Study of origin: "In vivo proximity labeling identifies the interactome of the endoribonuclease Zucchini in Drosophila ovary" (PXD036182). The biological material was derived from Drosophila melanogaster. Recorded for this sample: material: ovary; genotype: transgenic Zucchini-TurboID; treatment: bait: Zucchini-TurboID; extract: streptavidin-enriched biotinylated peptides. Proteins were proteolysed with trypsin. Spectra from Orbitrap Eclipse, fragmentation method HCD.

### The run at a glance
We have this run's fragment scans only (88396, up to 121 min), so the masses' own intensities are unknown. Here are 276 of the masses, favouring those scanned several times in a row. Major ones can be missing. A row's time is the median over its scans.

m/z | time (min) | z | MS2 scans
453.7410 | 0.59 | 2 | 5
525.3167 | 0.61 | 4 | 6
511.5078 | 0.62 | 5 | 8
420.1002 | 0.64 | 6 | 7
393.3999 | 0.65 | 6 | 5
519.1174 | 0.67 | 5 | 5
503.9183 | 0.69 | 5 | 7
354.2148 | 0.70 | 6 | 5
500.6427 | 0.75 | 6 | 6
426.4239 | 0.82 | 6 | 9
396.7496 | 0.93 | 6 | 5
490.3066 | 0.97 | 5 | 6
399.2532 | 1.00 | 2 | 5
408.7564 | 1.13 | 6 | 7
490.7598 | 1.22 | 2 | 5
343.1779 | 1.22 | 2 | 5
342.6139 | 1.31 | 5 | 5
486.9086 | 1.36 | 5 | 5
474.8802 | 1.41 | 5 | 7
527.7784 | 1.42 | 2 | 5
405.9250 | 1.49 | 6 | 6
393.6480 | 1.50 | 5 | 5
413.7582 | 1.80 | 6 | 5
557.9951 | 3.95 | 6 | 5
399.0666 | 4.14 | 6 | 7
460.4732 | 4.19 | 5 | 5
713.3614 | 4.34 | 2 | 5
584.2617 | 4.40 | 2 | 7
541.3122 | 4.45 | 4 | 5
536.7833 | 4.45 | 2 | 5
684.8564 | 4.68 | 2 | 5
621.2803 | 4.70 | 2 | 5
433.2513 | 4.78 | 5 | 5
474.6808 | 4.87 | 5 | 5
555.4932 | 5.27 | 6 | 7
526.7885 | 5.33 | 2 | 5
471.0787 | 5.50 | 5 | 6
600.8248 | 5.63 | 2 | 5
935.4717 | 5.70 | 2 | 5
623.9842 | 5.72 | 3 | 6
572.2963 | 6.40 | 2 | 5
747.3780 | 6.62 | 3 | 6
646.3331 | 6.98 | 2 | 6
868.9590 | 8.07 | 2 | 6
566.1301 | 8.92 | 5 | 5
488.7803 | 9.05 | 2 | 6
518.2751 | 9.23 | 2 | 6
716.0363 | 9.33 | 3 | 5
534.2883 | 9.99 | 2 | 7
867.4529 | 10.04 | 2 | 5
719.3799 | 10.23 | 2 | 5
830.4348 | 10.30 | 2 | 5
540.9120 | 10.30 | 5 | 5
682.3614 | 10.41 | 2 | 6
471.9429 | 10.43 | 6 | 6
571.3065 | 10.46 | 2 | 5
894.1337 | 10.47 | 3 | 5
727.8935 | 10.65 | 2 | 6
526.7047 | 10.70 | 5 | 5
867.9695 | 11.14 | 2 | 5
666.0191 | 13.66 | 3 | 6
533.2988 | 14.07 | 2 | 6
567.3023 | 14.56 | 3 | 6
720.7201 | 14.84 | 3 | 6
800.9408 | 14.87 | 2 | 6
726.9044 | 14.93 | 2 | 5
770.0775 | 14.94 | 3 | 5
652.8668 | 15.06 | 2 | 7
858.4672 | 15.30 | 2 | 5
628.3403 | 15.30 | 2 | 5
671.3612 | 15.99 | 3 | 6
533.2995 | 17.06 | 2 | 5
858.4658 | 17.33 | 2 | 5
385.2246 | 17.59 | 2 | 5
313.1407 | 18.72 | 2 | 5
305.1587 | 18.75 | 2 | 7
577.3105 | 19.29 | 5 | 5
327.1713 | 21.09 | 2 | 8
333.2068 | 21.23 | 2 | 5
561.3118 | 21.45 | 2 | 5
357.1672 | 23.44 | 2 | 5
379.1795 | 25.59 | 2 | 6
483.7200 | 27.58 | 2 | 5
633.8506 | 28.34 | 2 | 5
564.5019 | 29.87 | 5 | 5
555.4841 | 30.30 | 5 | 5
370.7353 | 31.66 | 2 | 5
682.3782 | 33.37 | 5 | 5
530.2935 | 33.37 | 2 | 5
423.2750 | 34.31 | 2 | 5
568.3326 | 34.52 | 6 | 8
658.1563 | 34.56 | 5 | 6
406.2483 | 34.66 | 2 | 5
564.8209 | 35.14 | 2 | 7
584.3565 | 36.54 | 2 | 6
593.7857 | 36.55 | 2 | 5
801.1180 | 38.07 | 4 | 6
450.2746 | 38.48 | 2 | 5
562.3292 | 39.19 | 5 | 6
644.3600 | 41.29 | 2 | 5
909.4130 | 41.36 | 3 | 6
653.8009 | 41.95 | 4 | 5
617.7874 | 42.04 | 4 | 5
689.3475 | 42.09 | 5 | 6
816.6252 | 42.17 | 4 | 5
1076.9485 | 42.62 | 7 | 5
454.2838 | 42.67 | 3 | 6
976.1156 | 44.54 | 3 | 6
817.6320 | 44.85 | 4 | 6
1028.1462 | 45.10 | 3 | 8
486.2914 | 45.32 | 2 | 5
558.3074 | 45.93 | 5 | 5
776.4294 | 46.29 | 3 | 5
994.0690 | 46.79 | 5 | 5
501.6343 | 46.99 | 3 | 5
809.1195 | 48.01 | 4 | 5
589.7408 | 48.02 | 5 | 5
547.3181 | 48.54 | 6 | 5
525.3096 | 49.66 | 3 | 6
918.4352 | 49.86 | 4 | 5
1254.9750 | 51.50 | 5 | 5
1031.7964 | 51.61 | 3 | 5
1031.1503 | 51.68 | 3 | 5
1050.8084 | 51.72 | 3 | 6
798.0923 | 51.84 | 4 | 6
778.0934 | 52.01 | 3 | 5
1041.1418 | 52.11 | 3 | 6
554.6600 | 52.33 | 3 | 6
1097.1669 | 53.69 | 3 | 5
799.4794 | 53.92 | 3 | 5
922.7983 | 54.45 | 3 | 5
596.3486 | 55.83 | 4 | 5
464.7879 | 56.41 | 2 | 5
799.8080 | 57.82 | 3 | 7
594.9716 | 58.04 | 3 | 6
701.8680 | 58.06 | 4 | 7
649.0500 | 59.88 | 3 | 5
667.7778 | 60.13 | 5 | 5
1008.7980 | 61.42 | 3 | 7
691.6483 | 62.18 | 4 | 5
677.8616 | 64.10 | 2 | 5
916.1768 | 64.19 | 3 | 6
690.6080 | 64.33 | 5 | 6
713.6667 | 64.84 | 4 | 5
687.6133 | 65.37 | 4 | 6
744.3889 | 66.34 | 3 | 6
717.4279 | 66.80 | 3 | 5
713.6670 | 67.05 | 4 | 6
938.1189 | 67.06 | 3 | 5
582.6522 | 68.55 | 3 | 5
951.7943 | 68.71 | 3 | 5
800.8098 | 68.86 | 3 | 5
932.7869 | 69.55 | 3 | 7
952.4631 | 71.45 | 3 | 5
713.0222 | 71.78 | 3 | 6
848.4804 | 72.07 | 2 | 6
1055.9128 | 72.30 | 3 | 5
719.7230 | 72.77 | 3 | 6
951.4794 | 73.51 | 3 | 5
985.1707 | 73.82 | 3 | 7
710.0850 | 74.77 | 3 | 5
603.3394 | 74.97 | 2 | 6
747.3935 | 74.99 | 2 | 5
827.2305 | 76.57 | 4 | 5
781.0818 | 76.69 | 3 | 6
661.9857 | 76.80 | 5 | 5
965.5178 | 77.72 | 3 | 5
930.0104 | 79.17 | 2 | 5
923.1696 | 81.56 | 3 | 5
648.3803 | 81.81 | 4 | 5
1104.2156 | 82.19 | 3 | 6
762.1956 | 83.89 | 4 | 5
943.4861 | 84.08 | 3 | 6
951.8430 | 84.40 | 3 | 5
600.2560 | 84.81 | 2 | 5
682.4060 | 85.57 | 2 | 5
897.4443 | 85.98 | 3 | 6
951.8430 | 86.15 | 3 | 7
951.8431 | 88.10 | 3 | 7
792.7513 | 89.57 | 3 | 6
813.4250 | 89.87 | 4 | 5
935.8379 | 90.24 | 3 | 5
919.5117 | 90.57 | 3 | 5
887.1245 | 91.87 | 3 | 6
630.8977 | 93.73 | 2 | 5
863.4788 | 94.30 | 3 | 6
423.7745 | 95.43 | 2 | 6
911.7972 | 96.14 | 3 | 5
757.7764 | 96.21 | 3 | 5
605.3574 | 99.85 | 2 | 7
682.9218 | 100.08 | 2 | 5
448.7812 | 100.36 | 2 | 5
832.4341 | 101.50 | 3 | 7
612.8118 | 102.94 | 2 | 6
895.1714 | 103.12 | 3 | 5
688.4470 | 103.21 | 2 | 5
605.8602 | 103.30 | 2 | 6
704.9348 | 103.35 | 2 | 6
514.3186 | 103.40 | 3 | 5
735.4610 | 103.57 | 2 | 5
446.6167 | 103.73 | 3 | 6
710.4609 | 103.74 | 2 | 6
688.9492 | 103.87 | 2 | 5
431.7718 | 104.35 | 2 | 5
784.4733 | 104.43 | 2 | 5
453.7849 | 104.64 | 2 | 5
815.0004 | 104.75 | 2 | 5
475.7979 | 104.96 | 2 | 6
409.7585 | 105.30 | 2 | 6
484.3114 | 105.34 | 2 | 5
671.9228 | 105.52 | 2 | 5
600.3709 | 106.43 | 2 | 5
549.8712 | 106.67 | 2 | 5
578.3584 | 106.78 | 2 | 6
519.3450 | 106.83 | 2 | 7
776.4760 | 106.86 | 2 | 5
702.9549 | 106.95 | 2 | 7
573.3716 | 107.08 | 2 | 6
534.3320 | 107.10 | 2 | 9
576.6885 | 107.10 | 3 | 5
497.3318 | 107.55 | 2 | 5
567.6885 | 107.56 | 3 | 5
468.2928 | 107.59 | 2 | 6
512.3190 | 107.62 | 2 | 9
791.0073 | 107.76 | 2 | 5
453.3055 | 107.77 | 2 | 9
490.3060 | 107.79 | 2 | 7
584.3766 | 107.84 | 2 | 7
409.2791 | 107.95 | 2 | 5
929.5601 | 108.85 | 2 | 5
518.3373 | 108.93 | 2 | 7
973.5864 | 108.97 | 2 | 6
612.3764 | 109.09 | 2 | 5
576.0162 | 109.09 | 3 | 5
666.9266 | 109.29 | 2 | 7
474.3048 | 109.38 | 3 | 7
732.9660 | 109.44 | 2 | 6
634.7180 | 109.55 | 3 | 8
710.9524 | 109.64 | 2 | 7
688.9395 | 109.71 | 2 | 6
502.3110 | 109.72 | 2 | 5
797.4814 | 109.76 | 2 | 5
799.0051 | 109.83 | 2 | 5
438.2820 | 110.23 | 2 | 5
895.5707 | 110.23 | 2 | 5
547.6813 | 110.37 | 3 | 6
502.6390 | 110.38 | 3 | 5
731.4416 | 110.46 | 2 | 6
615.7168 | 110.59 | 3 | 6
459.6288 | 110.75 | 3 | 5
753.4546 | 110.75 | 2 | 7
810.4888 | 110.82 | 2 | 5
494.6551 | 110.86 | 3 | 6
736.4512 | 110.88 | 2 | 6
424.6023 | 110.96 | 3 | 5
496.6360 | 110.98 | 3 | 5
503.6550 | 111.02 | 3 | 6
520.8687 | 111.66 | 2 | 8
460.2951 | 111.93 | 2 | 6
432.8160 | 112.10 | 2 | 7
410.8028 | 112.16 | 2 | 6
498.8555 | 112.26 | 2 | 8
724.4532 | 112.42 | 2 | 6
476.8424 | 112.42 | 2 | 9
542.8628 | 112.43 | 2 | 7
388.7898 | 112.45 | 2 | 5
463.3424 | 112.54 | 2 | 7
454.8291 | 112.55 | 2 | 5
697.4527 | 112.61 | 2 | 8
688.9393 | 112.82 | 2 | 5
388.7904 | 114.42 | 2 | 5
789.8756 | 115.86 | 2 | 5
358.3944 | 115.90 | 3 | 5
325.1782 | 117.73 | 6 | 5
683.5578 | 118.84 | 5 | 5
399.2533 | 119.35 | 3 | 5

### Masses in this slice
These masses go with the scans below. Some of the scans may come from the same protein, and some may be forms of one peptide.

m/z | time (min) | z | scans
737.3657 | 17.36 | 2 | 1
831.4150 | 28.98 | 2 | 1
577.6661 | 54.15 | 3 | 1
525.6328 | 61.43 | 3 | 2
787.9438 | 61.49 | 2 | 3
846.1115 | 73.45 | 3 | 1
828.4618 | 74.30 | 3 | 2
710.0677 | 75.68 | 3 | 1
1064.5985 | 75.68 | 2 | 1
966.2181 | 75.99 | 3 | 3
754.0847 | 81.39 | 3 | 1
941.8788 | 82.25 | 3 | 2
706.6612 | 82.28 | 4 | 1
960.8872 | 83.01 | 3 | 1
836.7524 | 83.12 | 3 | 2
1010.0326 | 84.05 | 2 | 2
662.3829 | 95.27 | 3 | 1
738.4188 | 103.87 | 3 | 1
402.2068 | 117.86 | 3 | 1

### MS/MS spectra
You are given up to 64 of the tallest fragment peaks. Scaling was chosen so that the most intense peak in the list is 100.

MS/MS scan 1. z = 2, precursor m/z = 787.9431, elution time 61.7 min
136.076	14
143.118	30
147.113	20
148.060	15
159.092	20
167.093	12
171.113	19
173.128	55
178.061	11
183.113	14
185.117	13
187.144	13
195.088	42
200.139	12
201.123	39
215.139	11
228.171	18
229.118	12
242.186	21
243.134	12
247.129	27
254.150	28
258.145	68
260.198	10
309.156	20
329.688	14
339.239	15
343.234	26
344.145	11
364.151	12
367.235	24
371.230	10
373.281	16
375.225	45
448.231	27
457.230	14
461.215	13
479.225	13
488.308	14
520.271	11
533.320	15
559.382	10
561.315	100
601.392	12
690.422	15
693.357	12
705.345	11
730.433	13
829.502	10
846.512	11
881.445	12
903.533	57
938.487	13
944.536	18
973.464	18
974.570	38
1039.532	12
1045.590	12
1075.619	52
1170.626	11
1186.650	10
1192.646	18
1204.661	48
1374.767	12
Interpreted peaks: y1 +K at 147.11; y2 +I at 260.20; y3 +L at 373.28; y5 +SV at 559.38; y6 +M at 690.42; y8 +GV at 846.51; y9 +G at 903.53; y10 +A at 974.57; y11 +T at 1075.62; y12 +E at 1204.66; y14 +GI at 1374.77; b2 +SL at 201.12; b3 +G at 258.15; b4 +I at 371.23; y2-H2O at 242.19; y12-H2O at 1186.65; b2-H2O at 183.11; a2 at 173.13; a4 at 343.23
First choice: SLGIETAGGVMSVLIK
Probability correct: 0.99
Protein: Heat shock 70 kDa protein cognate 4 (Hsc70-4, P11147)

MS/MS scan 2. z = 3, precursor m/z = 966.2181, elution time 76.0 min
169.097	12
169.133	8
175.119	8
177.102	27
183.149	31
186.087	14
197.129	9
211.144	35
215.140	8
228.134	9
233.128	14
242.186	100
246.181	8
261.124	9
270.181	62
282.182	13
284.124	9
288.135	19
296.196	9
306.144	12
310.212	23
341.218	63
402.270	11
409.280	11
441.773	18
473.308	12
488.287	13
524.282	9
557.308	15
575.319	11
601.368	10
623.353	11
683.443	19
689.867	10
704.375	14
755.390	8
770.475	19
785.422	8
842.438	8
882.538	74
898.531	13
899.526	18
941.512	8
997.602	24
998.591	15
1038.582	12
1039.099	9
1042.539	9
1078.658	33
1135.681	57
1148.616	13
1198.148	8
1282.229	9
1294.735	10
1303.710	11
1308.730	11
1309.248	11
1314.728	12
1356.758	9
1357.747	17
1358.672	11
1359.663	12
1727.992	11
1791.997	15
Interpreted peaks: y4 at 473.31; y5 +Q at 601.37; y8 +PAI at 882.54; y8^2+ at 441.77; y10 +PV at 1078.66; y11 +G at 1135.68; y17 at 1792.00; b2 +[Carbamidomethyl]-LV at 270.18; b3 +A at 341.22; b4 +F at 488.29; b5 +S at 575.32; y17-CH4SO at 1727.99; b5-H2O at 557.31; b6-H2O at 704.38; a2 at 242.19; int PA at 169.10; int PV-CO at 169.13; int PV at 197.13; int GIG at 228.13; int IM[Oxidation] at 261.12; int PAI at 282.18; int AFS-H2O at 288.14; int AFS at 306.14; int PAIQN at 524.28; int PAIQNV at 623.35
First choice: [Carbamidomethyl]-LVAFSFVGVKPEIM[Oxidation]GIGPVPAIQNVLK
Probability correct: 0.40
Not ruled out: anything else [0.60]
Protein: HL08109p (Acaa, Q9VL70), if the peptide is right

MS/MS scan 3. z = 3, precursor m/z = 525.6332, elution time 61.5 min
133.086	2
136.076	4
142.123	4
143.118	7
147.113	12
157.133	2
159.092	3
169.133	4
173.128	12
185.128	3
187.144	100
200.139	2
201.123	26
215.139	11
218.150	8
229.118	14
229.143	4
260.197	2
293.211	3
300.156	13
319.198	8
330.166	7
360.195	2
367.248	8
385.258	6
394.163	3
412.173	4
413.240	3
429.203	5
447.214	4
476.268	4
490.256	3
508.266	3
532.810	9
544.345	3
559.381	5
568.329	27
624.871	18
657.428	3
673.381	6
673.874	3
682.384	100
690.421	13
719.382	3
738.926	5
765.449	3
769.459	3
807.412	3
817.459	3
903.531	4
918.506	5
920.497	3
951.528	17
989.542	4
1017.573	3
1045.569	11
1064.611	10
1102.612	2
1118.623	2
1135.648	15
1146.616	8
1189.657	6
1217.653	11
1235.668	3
Same neutral mass as scan 1, in a different charge state and at about the same time. The peaks in common include scan 1's b2, y1, y2, y5, y6 and y9.
Interpreted peaks: y1 +K at 147.11; y2 +I at 260.20; y3^2+ +L at 187.14; y5 +SV at 559.38; y6 +M at 690.42; y9 +GGV at 903.53; b2 +SL at 201.12; a2 at 173.13; int GIE at 300.16; int LGIE at 413.24
First choice: SLGIETAGGVMSVLIK
Probability correct: 0.80
Not ruled out: anything else [0.20]
Protein: Heat shock 70 kDa protein cognate 4 (Hsc70-4, P11147), if the peptide is right

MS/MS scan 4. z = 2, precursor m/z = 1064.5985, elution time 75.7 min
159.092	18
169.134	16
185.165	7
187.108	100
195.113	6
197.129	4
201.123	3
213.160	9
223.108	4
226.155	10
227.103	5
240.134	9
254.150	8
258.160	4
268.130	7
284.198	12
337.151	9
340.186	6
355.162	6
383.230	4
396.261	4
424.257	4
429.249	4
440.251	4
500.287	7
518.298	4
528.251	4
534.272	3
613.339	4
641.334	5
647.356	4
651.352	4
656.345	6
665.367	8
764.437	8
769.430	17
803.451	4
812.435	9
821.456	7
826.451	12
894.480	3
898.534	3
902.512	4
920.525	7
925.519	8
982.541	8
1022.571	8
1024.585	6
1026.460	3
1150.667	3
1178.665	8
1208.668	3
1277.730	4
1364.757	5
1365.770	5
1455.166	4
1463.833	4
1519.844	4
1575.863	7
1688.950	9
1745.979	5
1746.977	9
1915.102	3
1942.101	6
Interpreted peaks: y2 +PA at 187.11; y4 +PV at 383.23; y5 +G at 440.25; y12 at 1208.67; y14 +GV at 1364.76; y15 +V at 1463.83; b2 +LV at 213.16; b3 +A at 284.20; b5 +FS at 518.30; b6 +F at 665.37; b7 +V at 764.44; b8 +G at 821.46; b9 +V at 920.53; b15 at 1575.86; b16 +I at 1688.95; b17 +G at 1745.98; b19 +PV at 1942.10; b5-H2O at 500.29; b6-H2O at 647.36; b8-H2O at 803.45; b9-H2O at 902.51; a2 at 185.17; int PV-CO at 169.13; int PV at 197.13; int KP at 226.16; int PE at 227.10; int GPV at 254.15; int PEI at 340.19; int PEIMG at 528.25; int PEIMGI at 641.33; y14 iso1 at 1365.77; b17 iso1 at 1746.98
First choice: LVAFSFVGVKPEIMGIGPVPA
Probability correct: 0.99
Protein: HL08109p (Acaa, Q9VL70)

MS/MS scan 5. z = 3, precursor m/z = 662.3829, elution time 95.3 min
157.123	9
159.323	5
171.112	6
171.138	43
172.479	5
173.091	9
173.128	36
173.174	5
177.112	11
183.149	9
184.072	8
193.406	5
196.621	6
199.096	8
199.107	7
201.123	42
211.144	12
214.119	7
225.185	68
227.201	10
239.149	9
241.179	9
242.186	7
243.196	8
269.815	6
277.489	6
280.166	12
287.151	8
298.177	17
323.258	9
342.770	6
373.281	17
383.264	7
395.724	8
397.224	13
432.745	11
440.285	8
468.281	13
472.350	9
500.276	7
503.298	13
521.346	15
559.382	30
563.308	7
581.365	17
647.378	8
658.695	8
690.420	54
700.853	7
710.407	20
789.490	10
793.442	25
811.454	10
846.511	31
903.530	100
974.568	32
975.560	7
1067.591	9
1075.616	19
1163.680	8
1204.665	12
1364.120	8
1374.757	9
Compared with scan 1, this peptide measures about 410.26 Da heavier. The peaks in common include scan 1's y5, y6, y8, y9, y10, y11, y12 and y14.
Interpreted peaks: y3 +LIK at 373.28; y4 +V at 472.35; y5 +S at 559.38; y6 +M at 690.42; y7 +V at 789.49; y8 +G at 846.51; y9 +G at 903.53; y10 +A at 974.57; y11 +T at 1075.62; y12 +E at 1204.67; y14 +GI at 1374.76; b2 +VT at 201.12; b3 +P at 298.18; y2-H2O at 242.19; b3-H2O at 280.17; a2 at 173.13; int LG at 171.11; int TA at 173.09; int PL-CO at 183.15; int TP at 199.11; int PL at 211.14; int GGV at 214.12; int PLSLG at 468.28; int PLSLGI at 581.37
First choice: VTPLSLGIETAGGVMSVLIK
Probability correct: 0.99
Protein: Heat shock 70 kDa protein cognate 4 (Hsc70-4, P11147)

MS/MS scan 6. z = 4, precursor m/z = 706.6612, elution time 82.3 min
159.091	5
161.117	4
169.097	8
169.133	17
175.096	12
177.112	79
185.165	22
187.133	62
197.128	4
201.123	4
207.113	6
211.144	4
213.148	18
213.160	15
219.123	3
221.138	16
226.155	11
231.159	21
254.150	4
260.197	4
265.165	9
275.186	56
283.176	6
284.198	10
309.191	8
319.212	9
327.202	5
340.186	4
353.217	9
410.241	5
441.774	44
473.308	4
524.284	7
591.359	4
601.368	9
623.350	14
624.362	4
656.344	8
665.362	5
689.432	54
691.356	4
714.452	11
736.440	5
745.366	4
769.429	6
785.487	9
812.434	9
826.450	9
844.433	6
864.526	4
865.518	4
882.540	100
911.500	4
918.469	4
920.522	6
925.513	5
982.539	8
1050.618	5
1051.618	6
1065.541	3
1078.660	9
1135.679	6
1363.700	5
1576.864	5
Against scan 4, this peptide measures about 695.43 Da heavier. Shared peaks include that scan's b2, b3, b6 and b9. Moved by the same mass: scan 4's y2 to 882.54 (y8 here), y4 to 1078.66 (y10 here), y5 to 1135.68 (y11 here).
Interpreted peaks: y2 +LK at 260.20; y4 +NV at 473.31; y5 +Q at 601.37; y6 +I at 714.45; y7 +A at 785.49; y8 +P at 882.54; y8^2+ at 441.77; y10 +PV at 1078.66; y11 +G at 1135.68; b2 +LV at 213.16; b3 +A at 284.20; b6 +FSF at 665.36; b9 +VGV at 920.52; y8-NH3 at 865.52; a2 at 185.17; int GPV at 254.15; int NVL at 327.20; int PEI at 340.19; int PAIQ at 410.24; int PAIQN at 524.28; int PAIQNV at 623.35
First choice: LVAFSFVGVKPEIMGIGPVPAIQNVLK
Probability correct: 0.90
Protein: HL08109p (Acaa, Q9VL70)

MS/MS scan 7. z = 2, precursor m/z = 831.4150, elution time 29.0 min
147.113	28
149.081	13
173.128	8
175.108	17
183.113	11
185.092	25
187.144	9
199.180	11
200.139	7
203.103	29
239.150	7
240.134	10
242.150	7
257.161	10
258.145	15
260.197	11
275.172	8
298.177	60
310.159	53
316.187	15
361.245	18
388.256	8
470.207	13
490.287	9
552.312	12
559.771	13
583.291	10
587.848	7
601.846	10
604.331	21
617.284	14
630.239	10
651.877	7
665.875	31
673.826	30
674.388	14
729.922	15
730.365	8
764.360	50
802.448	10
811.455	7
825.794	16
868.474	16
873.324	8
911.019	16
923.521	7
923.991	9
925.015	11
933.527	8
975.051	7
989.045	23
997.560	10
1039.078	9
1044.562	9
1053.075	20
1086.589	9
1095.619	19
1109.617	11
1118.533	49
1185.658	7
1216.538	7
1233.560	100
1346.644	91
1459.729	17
Interpreted peaks: y1 +K at 147.11; y2 +I at 260.20; y3 +T at 361.25; y4 +E at 490.29; y5 +N at 604.33; y6 +C[Carbamidomethyl] at 764.36; y7 +K[Biotin] at 1118.53; y7^2+ at 559.77; y8 +D at 1233.56; y8^2+ at 617.28; y9 +L at 1346.64; y9^2+ at 673.83; y10 +I at 1459.73; y10^2+ at 730.37; b2 +TT at 203.10; b3 +I at 316.19; y8-NH3 at 1216.54; b2-H2O at 185.09; b3-H2O at 298.18; a2 at 175.11; int DK[Biotin] at 470.21; int LDK[Biotin] at 583.29; int DK[Biotin]C[Carbamidomethyl] at 630.24
First choice: TTILDK[Biotin]C[Carbamidomethyl]NETIK
Probability correct: 0.90
Protein: Heat shock 70 kDa protein cognate 4 (Hsc70-4, P11147)

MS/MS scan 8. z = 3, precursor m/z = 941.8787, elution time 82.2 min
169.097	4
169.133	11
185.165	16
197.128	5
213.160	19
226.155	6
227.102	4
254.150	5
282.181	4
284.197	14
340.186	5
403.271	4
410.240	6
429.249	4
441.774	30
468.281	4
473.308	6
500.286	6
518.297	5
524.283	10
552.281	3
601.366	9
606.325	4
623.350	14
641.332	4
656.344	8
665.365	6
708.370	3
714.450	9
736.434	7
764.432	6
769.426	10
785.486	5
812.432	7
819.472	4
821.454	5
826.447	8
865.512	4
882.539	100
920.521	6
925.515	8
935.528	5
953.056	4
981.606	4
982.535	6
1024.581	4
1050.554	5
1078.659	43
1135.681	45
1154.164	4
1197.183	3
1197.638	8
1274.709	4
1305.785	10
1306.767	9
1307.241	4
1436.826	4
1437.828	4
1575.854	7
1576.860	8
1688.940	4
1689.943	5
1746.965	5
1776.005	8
The same neutral mass as scan 6, in a different charge state and at about the same time. Recurring here: scan 6's y4, y5, y6, y7, y8, y8^2+, y10 and y11.
Interpreted peaks: y4 at 473.31; y5 +Q at 601.37; y6 +I at 714.45; y7 +A at 785.49; y8 +P at 882.54; y8^2+ at 441.77; y9 +V at 981.61; y10 +P at 1078.66; y11 +G at 1135.68; y13 +GI at 1305.79; y14 +M at 1436.83; y17 +PEI at 1776.01; y23^2+ at 1197.18; b2 +LV at 213.16; b3 +A at 284.20; b5 +FS at 518.30; b6 +F at 665.37; b7 +V at 764.43; b8 +G at 821.45; b9 +V at 920.52; b12 +KPE at 1274.71; b15 +IMG at 1575.85; b16 +I at 1688.94; y8-NH3 at 865.51; b5-H2O at 500.29; a2 at 185.17; a7 at 736.43; int PA at 169.10; int PV-CO at 169.13; int PV at 197.13; int KP at 226.16; int PE at 227.10; int GPV at 254.15; int PAI at 282.18; int PEI at 340.19; int PAIQ at 410.24; int KPEI at 468.28; int PAIQN at 524.28; int PAIQNV at 623.35; int PEIMGI at 641.33; y14 iso1 at 1437.83; b15 iso1 at 1576.86; b16 iso1 at 1689.94
First choice: LVAFSFVGVKPEIMGIGPVPAIQNVLK
Probability correct: 0.99
Protein: HL08109p (Acaa, Q9VL70)

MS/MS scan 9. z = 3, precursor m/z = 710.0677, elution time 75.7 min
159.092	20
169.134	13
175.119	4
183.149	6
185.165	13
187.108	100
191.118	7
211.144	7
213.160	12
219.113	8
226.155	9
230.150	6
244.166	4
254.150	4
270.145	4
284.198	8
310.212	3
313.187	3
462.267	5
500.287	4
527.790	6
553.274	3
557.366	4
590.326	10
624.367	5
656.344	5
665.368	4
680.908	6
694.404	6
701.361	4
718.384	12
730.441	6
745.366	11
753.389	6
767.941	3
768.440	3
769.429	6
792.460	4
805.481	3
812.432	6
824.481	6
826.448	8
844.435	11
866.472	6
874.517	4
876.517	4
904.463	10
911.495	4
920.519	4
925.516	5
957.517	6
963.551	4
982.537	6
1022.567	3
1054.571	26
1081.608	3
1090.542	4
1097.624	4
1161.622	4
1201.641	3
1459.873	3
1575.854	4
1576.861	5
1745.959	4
Same neutral mass as scan 4, in a different charge state and at about the same time. The peaks in common include scan 4's b2, b3, b6, b9, b15, b17 and y2.
Interpreted peaks: y2 +PA at 187.11; b2 +LV at 213.16; b3 +A at 284.20; b6 +FSF at 665.37; b9 +VGV at 920.52; b13^2+ at 694.40; b15 +MG at 1575.85; b17 +IG at 1745.96; b5-H2O at 500.29; a2 at 185.17; int GPV at 254.15; b15 iso1 at 1576.86
First choice: LVAFSFVGVKPEIMGIGPVPA
Probability correct: 0.90
Protein: HL08109p (Acaa, Q9VL70)

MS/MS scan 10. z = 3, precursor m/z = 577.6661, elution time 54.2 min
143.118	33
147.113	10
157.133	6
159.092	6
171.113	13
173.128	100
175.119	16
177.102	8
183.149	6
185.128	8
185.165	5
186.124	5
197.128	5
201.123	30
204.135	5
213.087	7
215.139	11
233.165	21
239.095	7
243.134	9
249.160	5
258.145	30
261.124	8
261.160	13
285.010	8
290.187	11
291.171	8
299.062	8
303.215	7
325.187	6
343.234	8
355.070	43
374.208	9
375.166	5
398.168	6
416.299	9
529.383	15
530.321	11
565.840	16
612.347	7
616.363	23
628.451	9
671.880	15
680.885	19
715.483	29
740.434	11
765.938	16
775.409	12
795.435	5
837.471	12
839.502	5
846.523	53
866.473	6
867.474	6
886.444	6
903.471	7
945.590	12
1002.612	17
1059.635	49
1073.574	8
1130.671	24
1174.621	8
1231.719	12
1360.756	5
Against scan 1, the neutral mass is about 156.10 Da heavier. Recurring here: that scan's b2 and b3. Shifted by that mass: that scan's y1 to 303.22 (y2 here), y2 to 416.30 (y3 here), y3 to 529.38 (y4 here), y5 to 715.48 (y6 here), y6 to 846.52 (y7 here).
Interpreted peaks: y1 +R at 175.12; y2 +K at 303.22; y3 +I at 416.30; y4 +L at 529.38; y5 +V at 628.45; y6 +S at 715.48; y7 +M at 846.52; y8 +V at 945.59; y9 +G at 1002.61; y10 +G at 1059.64; y10^2+ at 530.32; y11 +A at 1130.67; y11^2+ at 565.84; y12 +T at 1231.72; y12^2+ at 616.36; y13 +E at 1360.76; y13^2+ at 680.89; y15^2+ +GI at 765.94; b2 +SL at 201.12; b3 +G at 258.15; y13-H2O^2+ at 671.88; a2 at 173.13; int LG-CO at 143.12; int LG at 171.11; int IE-CO at 215.14; int IE at 243.13
First choice: SLGIETAGGVMSVLIKR
Probability correct: 0.99
Protein: Heat shock 70 kDa protein cognate 4 (Hsc70-4, P11147)

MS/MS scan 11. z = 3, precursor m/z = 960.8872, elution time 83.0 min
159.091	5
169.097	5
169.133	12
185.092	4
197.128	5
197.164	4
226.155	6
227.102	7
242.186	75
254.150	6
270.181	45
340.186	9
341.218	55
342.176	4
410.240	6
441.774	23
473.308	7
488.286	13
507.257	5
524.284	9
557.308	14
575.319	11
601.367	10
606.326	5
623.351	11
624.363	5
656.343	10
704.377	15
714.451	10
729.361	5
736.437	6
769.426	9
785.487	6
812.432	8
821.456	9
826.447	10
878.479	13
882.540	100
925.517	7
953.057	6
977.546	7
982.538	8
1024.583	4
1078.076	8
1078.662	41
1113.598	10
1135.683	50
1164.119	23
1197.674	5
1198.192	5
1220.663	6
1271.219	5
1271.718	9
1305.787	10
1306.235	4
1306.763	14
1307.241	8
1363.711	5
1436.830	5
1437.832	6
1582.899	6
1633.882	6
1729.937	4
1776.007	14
Relative to scan 6, this peptide measures about 57.02 Da heavier. The peaks in common include scan 6's y4, y5, y6, y7, y8, y8^2+, y10 and y11. Moved by the same mass: scan 6's b2 to 270.18, b3 to 341.22, b9 to 977.55.
Interpreted peaks: y4 at 473.31; y5 +Q at 601.37; y6 +I at 714.45; y7 +A at 785.49; y8 +P at 882.54; y8^2+ at 441.77; y10 +PV at 1078.66; y11 +G at 1135.68; y13 +GI at 1305.79; y14 +M at 1436.83; y17 +PEI at 1776.01; y25^2+ at 1306.24; b2 +[Carbamidomethyl]-LV at 270.18; b3 +A at 341.22; b4 +F at 488.29; b5 +S at 575.32; b7 +FV at 821.46; b8 +G at 878.48; b9 +V at 977.55; b5-H2O at 557.31; b6-H2O at 704.38; a2 at 242.19; int PA at 169.10; int PV-CO at 169.13; int PV at 197.13; int KP at 226.16; int PE at 227.10; int GPV at 254.15; int PEI at 340.19; int QNV at 342.18; int PAIQ at 410.24; int PAIQN at 524.28; int PAIQNV at 623.35; y14 iso1 at 1437.83
First choice: [Carbamidomethyl]-LVAFSFVGVKPEIMGIGPVPAIQNVLK
Probability correct: 0.75
Not ruled out: anything else [0.25]
Protein: HL08109p (Acaa, Q9VL70), if the peptide is right

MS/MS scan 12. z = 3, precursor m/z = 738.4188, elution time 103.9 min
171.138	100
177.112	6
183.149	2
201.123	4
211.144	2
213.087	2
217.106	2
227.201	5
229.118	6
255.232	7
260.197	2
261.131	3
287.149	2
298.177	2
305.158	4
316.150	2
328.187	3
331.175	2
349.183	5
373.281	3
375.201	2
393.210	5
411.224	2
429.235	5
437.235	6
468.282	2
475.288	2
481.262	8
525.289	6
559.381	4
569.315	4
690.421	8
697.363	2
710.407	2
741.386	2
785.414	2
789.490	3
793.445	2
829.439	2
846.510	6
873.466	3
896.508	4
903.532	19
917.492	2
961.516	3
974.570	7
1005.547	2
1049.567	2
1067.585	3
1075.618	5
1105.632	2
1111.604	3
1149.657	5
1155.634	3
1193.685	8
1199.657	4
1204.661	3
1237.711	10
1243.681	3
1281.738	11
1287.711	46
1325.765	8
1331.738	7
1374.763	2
Against scan 5, this peptide measures about 228.11 Da heavier. Shared peaks include that scan's y6, y7, y8, y9, y10, y11, y12 and y14. Shifted by that mass: that scan's b2 to 429.24 (b4 here).
Interpreted peaks: y2 +IK at 260.20; y3 +L at 373.28; y5 +SV at 559.38; y6 +M at 690.42; y7 +V at 789.49; y8 +G at 846.51; y9 +G at 903.53; y10 +A at 974.57; y11 +T at 1075.62; y12 +E at 1204.66; y14 +GI at 1374.76; b2 +LD at 229.12; b3 +V at 328.19; b4 +T at 429.24; b9 at 896.51; b4-H2O at 411.22; a2 at 201.12; int VTP at 298.18; int DVT at 316.15; int PLSLG at 468.28
First choice: LDVTPLSLGIETAGGVMSVLIK
Probability correct: 0.99
Protein: Heat shock 70 kDa protein cognate 4 (Hsc70-4, P11147)

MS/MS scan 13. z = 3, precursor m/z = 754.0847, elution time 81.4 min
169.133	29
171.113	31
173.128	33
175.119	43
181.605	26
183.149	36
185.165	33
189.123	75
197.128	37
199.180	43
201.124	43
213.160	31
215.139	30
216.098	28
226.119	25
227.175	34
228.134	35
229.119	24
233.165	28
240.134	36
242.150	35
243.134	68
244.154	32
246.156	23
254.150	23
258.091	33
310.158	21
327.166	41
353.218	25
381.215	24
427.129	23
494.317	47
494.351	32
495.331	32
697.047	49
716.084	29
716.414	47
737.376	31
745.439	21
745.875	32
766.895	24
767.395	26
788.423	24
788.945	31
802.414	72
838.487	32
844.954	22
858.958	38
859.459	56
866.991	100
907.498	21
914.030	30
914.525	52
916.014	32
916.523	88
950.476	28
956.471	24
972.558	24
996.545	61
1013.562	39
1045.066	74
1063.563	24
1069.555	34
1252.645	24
Interpreted peaks: y2 +AV at 189.12; b9 at 950.48; b10 +I at 1063.56; b16^2+ at 766.90; b17^2+ +A at 802.41; b18^2+ +L at 858.96; y2-H2O at 171.11; b16^2+ iso1 at 767.40; b18^2+ iso1 at 859.46
First choice: LKYGIGSAC[Carbamidomethyl]IGGGQGIALLLEAV
Probability correct: 0.90
Protein: HL08109p (Acaa, Q9VL70)

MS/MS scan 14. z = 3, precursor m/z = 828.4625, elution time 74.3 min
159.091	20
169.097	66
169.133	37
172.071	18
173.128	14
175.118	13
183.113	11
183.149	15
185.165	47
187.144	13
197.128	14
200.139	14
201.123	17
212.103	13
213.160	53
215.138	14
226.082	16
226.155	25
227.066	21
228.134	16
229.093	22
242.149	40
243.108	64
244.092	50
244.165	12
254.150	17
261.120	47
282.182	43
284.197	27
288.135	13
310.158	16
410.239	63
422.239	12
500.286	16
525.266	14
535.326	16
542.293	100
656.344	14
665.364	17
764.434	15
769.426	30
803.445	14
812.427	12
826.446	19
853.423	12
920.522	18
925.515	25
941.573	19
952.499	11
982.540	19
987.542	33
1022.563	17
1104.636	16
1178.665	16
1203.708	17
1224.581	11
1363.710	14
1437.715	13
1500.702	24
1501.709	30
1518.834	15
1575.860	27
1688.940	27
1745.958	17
Relative to scan 8, the neutral mass is about 340.25 Da lighter. The peaks in common include scan 8's b2, b3, b6, b7, b9, b15 and b16. Shifted by that mass: that scan's y5 to 261.12 (y2 here), y8 to 542.29 (y5 here).
Interpreted peaks: y2 +QN at 261.12; y5 +PAI at 542.29; b2 +LV at 213.16; b3 +A at 284.20; b6 +FSF at 665.36; b7 +V at 764.43; b9 +GV at 920.52; b14 at 1518.83; b15 +G at 1575.86; b16 +I at 1688.94; b17 +G at 1745.96; y2-H2O at 243.11; y2-NH3 at 244.09; y5-NH3 at 525.27; b5-H2O at 500.29; b8-H2O at 803.45; a2 at 185.17; int GIG at 228.13; int GPV at 254.15; int PAI at 282.18; int PAIQ at 410.24
First choice: LVAFSFVGVKPEIMGIGPVPAIQN
Probability correct: 0.90
Protein: HL08109p (Acaa, Q9VL70)

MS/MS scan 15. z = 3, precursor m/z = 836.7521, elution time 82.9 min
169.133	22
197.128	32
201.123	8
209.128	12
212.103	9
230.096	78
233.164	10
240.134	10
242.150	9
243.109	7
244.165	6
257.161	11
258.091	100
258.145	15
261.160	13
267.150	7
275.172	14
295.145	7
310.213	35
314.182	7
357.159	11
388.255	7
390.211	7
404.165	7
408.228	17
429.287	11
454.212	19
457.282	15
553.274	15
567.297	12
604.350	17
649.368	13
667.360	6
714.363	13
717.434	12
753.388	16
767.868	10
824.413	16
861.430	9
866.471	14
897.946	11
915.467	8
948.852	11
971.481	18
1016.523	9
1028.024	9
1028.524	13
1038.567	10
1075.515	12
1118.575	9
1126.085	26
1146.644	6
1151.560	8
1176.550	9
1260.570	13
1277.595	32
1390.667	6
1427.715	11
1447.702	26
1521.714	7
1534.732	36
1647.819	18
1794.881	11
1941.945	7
Interpreted peaks: y2 +QK at 275.17; y3 +I at 388.26; y5 +NF at 649.37; y7 +HE at 915.47; y8 +T at 1016.52; y9 +C[Carbamidomethyl] at 1176.55; y10 +T at 1277.60; y12 +GL at 1447.70; y13 +S at 1534.73; y13^2+ at 767.87; y14 +L at 1647.82; y14^2+ at 824.41; y15 +F at 1794.88; y15^2+ at 897.95; y16 +F at 1941.95; y16^2+ at 971.48; y17^2+ +L at 1028.02; y19^2+ +PV at 1126.09; b2 +PC[Carbamidomethyl] at 258.09; b4 +PV at 454.21; b5 +L at 567.30; b6 +F at 714.36; b7 +F at 861.43; b10 +LSG at 1118.58; y2-H2O at 257.16; y2-NH3 at 258.15; y10-NH3 at 1260.57; a2 at 230.10; int PV-CO at 169.13; int PV at 197.13; int LS at 201.12; int LF-CO at 233.16; int IQ at 242.15; int LF at 261.16; int FF-CO at 267.15; int FF at 295.15; int PVL at 310.21; int C[Carbamidomethyl]PV at 357.16; int LFF at 408.23; int PVLF at 457.28; int PVLFF at 604.35; int PVLFFL at 717.43; y17^2+ iso1 at 1028.52
First choice: PC[Carbamidomethyl]PVLFFLSGLTC[Carbamidomethyl]THENFIQK
Probability correct: 0.99
Protein: S-formylglutathione hydrolase (CG4390-RB, C6SUZ3)

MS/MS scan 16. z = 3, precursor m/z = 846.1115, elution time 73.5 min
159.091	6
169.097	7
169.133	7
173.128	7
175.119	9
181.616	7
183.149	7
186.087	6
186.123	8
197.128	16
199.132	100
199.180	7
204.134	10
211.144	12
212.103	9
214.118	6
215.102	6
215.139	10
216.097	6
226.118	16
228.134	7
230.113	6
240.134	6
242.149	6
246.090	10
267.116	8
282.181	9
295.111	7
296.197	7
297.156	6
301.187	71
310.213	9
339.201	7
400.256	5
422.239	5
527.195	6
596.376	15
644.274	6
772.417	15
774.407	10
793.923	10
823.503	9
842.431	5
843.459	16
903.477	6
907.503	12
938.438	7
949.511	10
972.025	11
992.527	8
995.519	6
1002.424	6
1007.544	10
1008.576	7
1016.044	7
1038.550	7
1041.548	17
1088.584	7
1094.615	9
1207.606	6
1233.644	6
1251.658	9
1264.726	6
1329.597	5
Interpreted peaks: y2 +GK at 204.13; y3 +P at 301.19; y4 +V at 400.26; y6 +PV at 596.38; y8 +NL at 823.50; y10 +NA at 1008.58; b2 +MY at 295.11; b5 +SYV at 644.27; b8 +TQE at 1002.42; b11 +LVD at 1329.60; y2-H2O at 186.12; b4-H2O at 527.20; a2 at 267.12; int PVV at 296.20; int LPV at 310.21
First choice: MYSYVTQELVDVVNANLPVVPGK as its M+1 isotope
Probability correct: 0.90
Protein: S-formylglutathione hydrolase (CG4390-RB, C6SUZ3)

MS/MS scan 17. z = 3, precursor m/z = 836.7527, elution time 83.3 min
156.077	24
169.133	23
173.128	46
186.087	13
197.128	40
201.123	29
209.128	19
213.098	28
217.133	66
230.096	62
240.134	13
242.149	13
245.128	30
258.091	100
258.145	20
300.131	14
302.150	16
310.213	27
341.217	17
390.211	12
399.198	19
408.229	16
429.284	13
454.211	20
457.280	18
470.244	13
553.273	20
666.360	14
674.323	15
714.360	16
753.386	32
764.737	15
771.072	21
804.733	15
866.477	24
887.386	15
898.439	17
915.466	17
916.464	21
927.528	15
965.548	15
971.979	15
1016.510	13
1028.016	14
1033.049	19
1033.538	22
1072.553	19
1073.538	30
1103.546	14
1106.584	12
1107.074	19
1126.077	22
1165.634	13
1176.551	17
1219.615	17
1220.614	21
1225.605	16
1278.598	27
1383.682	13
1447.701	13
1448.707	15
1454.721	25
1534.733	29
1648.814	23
The same precursor as scan 15 and at about the same time. Recurring here: that scan's b6, y7, y8, y9, y12, y13, y17^2+ and y19^2+.
Interpreted peaks: y7 at 915.47; y8 +T at 1016.51; y9 +C[Carbamidomethyl] at 1176.55; y12 +GLT at 1447.70; y13 +S at 1534.73; y17^2+ at 1028.02; y19^2+ +PV at 1126.08; b2 +PC[Carbamidomethyl] at 258.09; b4 +PV at 454.21; b6 +LF at 714.36; y2-NH3 at 258.15; y7-NH3 at 898.44; a2 at 230.10; int PVL at 310.21; int LFF at 408.23; int PVLF at 457.28; int C[Carbamidomethyl]PVL at 470.24; y12 iso1 at 1448.71
First choice: PC[Carbamidomethyl]PVLFFLSGLTC[Carbamidomethyl]THENFIQK
Probability correct: 0.90
Protein: S-formylglutathione hydrolase (CG4390-RB, C6SUZ3)

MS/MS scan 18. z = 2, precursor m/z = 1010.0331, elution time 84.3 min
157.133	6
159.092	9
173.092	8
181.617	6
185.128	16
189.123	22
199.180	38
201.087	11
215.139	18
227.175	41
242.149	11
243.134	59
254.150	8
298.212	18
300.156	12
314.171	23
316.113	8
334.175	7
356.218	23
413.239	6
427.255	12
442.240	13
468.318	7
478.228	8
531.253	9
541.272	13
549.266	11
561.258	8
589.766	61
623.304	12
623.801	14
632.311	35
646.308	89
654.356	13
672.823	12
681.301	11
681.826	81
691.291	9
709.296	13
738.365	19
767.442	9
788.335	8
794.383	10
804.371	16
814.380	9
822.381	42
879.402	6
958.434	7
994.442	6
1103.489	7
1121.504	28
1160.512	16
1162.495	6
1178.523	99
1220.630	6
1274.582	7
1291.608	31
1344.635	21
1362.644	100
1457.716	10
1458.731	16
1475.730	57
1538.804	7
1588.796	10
Against scan 13, this peptide measures about 241.18 Da lighter. The peaks in common include scan 13's y2. Shifted by that mass: that scan's b9 to 709.30 (b7 here), b10 to 822.38 (b8 here).
Interpreted peaks: y2 +AV at 189.12; b3 +YGI at 334.18; b5 +GS at 478.23; b6 +A at 549.27; b7 +C[Carbamidomethyl] at 709.30; b8 +I at 822.38; b9 +G at 879.40; b12 +GGQ at 1121.50; b13 +G at 1178.52; b14 +I at 1291.61; b15 +A at 1362.64; b16 +L at 1475.73; y3-H2O at 300.16; y4-H2O at 413.24; b6-H2O at 531.25; b7-H2O at 691.29; b8-H2O at 804.37; b12-H2O at 1103.49; b13-H2O at 1160.51; b14-NH3 at 1274.58; b15-H2O at 1344.64; b16-H2O at 1457.72; a7 at 681.30; a8 at 794.38; int IA-CO at 157.13; int EA-CO at 173.09; int IA at 185.13; int LL-CO at 199.18; int EA at 201.09; int LE-CO at 215.14; int LL at 227.18; int GIA at 242.15; int LE at 243.13; int IAL at 298.21; int LEA at 314.17; int LLE at 356.22; int LLEA at 427.26; b16-H2O iso1 at 1458.73
First choice: YGIGSAC[Carbamidomethyl]IGGGQGIALLLEAV
Probability correct: 0.99
Protein: HL08109p (Acaa, Q9VL70)

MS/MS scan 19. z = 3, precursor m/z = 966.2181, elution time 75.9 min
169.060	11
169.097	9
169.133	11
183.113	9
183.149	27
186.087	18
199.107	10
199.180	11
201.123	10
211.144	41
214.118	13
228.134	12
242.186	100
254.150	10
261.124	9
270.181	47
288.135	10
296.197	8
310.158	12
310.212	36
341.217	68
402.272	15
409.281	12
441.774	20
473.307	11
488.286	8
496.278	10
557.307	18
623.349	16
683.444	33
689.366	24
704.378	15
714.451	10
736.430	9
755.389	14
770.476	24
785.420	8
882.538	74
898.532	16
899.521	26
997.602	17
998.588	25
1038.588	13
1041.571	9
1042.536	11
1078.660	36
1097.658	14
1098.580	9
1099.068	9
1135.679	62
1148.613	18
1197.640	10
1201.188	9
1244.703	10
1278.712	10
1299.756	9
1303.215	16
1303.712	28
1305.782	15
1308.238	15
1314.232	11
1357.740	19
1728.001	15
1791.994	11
Interpreted peaks: y4 at 473.31; y6 +IQ at 714.45; y8 +PA at 882.54; y8^2+ at 441.77; y10 +PV at 1078.66; y11 +G at 1135.68; y13 +GI at 1305.78; y17 at 1791.99; y20^2+ +GVK at 1038.59; y24^2+ at 1278.71; y25^2+ +A at 1314.23; b2 +[Carbamidomethyl]-LV at 270.18; b3 +A at 341.22; b4 +F at 488.29; y17-CH4SO at 1728.00; b5-H2O at 557.31; b6-H2O at 704.38; a2 at 242.19; int PA at 169.10; int NV at 214.12; int GIG at 228.13; int GPV at 254.15; int IM[Oxidation] at 261.12; int PAIQNV at 623.35
First choice: [Carbamidomethyl]-LVAFSFVGVKPEIM[Oxidation]GIGPVPAIQNVLK
Probability correct: 0.40
Not ruled out: anything else [0.60]
Protein: HL08109p (Acaa, Q9VL70), if the peptide is right

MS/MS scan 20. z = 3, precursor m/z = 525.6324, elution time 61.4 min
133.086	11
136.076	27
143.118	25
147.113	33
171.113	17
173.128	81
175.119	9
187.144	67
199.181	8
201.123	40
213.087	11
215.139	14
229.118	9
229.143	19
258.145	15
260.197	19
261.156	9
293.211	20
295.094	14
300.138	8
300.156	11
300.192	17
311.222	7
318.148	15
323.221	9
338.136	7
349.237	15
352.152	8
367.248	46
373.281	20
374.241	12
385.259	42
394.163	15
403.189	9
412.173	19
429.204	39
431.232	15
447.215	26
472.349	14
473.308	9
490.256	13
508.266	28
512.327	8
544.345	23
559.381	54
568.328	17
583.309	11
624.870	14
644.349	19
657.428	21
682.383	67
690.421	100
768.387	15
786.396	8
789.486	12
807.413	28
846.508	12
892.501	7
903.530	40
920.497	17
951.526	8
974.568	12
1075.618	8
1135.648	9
The same neutral mass as scan 1, at another charge and at about the same time. Recurring here: scan 1's y2, y3, y5, y6, y8, y9, y10 and y11.
Interpreted peaks: y1 +K at 147.11; y2 +I at 260.20; y3 +L at 373.28; y3^2+ at 187.14; y4 +V at 472.35; y5 +S at 559.38; y6 +M at 690.42; y7 +V at 789.49; y8 +G at 846.51; y9 +G at 903.53; y10 +A at 974.57; y11 +T at 1075.62; b2 +SL at 201.12; b3 +G at 258.15; b9 at 786.40; b6-H2O at 583.31; b9-H2O at 768.39; a2 at 173.13; int LG-CO at 143.12; int LG at 171.11; int VMS-H2O at 300.14; int GIE at 300.16; int SVL at 300.19; int VMS at 318.15; int MSVL at 431.23
First choice: SLGIETAGGVMSVLIK
Probability correct: 0.99
Protein: Heat shock 70 kDa protein cognate 4 (Hsc70-4, P11147)

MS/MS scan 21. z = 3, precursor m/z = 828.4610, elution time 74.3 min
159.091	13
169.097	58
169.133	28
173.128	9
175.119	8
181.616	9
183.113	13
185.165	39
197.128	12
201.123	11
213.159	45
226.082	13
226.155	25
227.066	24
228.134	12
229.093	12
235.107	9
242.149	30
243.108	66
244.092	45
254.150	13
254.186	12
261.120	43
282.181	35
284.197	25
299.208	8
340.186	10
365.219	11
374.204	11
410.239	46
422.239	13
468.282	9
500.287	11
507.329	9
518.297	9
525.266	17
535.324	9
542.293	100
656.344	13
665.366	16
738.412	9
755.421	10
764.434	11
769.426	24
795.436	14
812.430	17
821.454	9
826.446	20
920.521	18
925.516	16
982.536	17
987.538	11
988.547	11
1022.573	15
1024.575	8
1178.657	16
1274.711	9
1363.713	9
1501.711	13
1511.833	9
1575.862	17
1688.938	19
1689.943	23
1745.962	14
The same precursor as scan 14 and at about the same time. Shared peaks include that scan's b6, b7, b9, b15, b16, b17, y2 and y5.
Interpreted peaks: y2 +QN at 261.12; y3 +I at 374.20; y5 +PA at 542.29; y7 +PV at 738.41; y8 +G at 795.44; b2 +LV at 213.16; b3 +A at 284.20; b5 +FS at 518.30; b6 +F at 665.37; b7 +V at 764.43; b8 +G at 821.45; b9 +V at 920.52; b12 +KPE at 1274.71; b15 +IMG at 1575.86; b16 +I at 1688.94; b17 +G at 1745.96; y2-H2O at 243.11; y2-NH3 at 244.09; y5-NH3 at 525.27; b5-H2O at 500.29; a2 at 185.17; int GIG at 228.13; int GPV at 254.15; int PAI at 282.18; int PEI at 340.19; int PVPA at 365.22; int PAIQ at 410.24; int KPEI at 468.28; b16 iso1 at 1689.94
First choice: LVAFSFVGVKPEIMGIGPVPAIQN
Probability correct: 0.99
Protein: HL08109p (Acaa, Q9VL70)

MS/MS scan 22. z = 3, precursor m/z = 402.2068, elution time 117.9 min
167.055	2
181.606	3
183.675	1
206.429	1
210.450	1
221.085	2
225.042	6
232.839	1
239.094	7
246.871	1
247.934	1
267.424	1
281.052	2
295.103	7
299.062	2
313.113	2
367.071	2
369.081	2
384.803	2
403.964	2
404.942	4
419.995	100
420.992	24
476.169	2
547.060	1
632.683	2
Interpreted peaks: none
First choice: not identified

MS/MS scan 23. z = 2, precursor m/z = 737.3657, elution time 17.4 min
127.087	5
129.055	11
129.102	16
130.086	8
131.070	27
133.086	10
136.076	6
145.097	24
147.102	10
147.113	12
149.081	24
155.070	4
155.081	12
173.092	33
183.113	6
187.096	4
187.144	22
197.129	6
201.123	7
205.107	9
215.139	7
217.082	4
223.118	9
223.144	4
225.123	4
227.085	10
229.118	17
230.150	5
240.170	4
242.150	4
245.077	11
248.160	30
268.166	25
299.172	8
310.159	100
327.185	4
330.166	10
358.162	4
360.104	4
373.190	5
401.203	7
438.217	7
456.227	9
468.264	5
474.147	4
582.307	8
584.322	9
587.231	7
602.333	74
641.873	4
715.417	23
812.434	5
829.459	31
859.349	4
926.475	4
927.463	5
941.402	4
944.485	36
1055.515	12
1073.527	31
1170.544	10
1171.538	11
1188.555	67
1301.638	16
Interpreted peaks: y1 +K at 147.11; y2 +T at 248.16; y3 +K[Biotin] at 602.33; y4 +L at 715.42; y5 +N at 829.46; y6 +D at 944.49; y7 +E at 1073.53; y8 +D at 1188.56; y9 +L at 1301.64; b2 +AT at 173.09; b4 +LD at 401.20; y1-H2O at 129.10; y1-NH3 at 130.09; y2-H2O at 230.15; y3-H2O at 584.32; y5-NH3 at 812.43; y6-H2O at 926.48; y6-NH3 at 927.46; y7-H2O at 1055.52; y8-H2O at 1170.54; y8-NH3 at 1171.54; b2-H2O at 155.08; b3-H2O at 268.17; a2 at 145.10; int TL-CO at 187.14; int TL-H2O at 197.13; int LD-CO at 201.12; int TL at 215.14; int DE-CO at 217.08; int LD at 229.12; int DE at 245.08; int TLD at 330.17; int LDE at 358.16; int DED at 360.10; int K[Biotin]T-H2O at 438.22; int K[Biotin]T at 456.23; int LK[Biotin] at 468.26; int DEDN at 474.15; int NLK[Biotin] at 582.31
First choice: ATLDEDNLK[Biotin]TK
Probability correct: 0.90
Protein: Heat shock 70 kDa protein cognate 4 (Hsc70-4, P11147)

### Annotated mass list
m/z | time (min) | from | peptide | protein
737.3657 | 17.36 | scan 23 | ATLDEDNLK[Biotin]TK | Hsc70-4
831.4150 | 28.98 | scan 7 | TTILDK[Biotin]C[Carbamidomethyl]NETIK | Hsc70-4
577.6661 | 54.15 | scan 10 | SLGIETAGGVMSVLIKR | Hsc70-4
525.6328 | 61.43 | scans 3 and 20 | SLGIETAGGVMSVLIK | Hsc70-4
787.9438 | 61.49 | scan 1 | SLGIETAGGVMSVLIK | Hsc70-4
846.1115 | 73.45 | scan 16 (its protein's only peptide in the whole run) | MYSYVTQELVDVVNANLPVVPGK as its M+1 isotope | S-formylglutathione hydrolase (C6SUZ3) (rests on one peptide)
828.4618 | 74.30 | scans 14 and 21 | LVAFSFVGVKPEIMGIGPVPAIQN | Acaa
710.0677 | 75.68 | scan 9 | LVAFSFVGVKPEIMGIGPVPA | Acaa
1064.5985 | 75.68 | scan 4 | LVAFSFVGVKPEIMGIGPVPA | Acaa
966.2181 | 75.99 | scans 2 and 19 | [Carbamidomethyl]-LVAFSFVGVKPEIM[Oxidation]GIGPVPAIQNVLK (only a guess) | Acaa, if the peptide is right
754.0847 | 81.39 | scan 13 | LKYGIGSAC[Carbamidomethyl]IGGGQGIALLLEAV | Acaa
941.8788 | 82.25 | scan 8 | LVAFSFVGVKPEIMGIGPVPAIQNVLK | Acaa
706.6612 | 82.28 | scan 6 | LVAFSFVGVKPEIMGIGPVPAIQNVLK | Acaa
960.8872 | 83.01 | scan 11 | [Carbamidomethyl]-LVAFSFVGVKPEIMGIGPVPAIQNVLK (uncertain) | Acaa, if the peptide is right
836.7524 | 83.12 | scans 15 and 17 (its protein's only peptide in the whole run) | PC[Carbamidomethyl]PVLFFLSGLTC[Carbamidomethyl]THENFIQK | S-formylglutathione hydrolase (C6SUZ3) (rests on one peptide)
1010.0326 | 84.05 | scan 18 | YGIGSAC[Carbamidomethyl]IGGGQGIALLLEAV | Acaa
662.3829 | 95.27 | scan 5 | VTPLSLGIETAGGVMSVLIK | Hsc70-4
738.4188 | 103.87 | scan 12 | LDVTPLSLGIETAGGVMSVLIK | Hsc70-4
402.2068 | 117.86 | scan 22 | no label | -

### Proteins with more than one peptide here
- Scans 1, 5, 7, 10, 12, 20 and 23: 6 peptides of Heat shock 70 kDa protein cognate 4 (Hsc70-4, P11147). These scans cover residues 394-416, 551-561 and 568-579 of its 651 residues. Scan 3 may belong here too.
- Scans 4, 6, 8, 9, 13, 14, 18 and 21: 5 peptides of HL08109p (Acaa, Q9VL70). These scans cover residues 281-307 and 376-398 of its 398 residues. Scans 2, 11 and 19 may belong here too.
- Scans 15, 16 and 17: 2 peptides of S-formylglutathione hydrolase (CG4390-RB, C6SUZ3). These scans cover residues 107-127 and 183-205 of its 348 residues.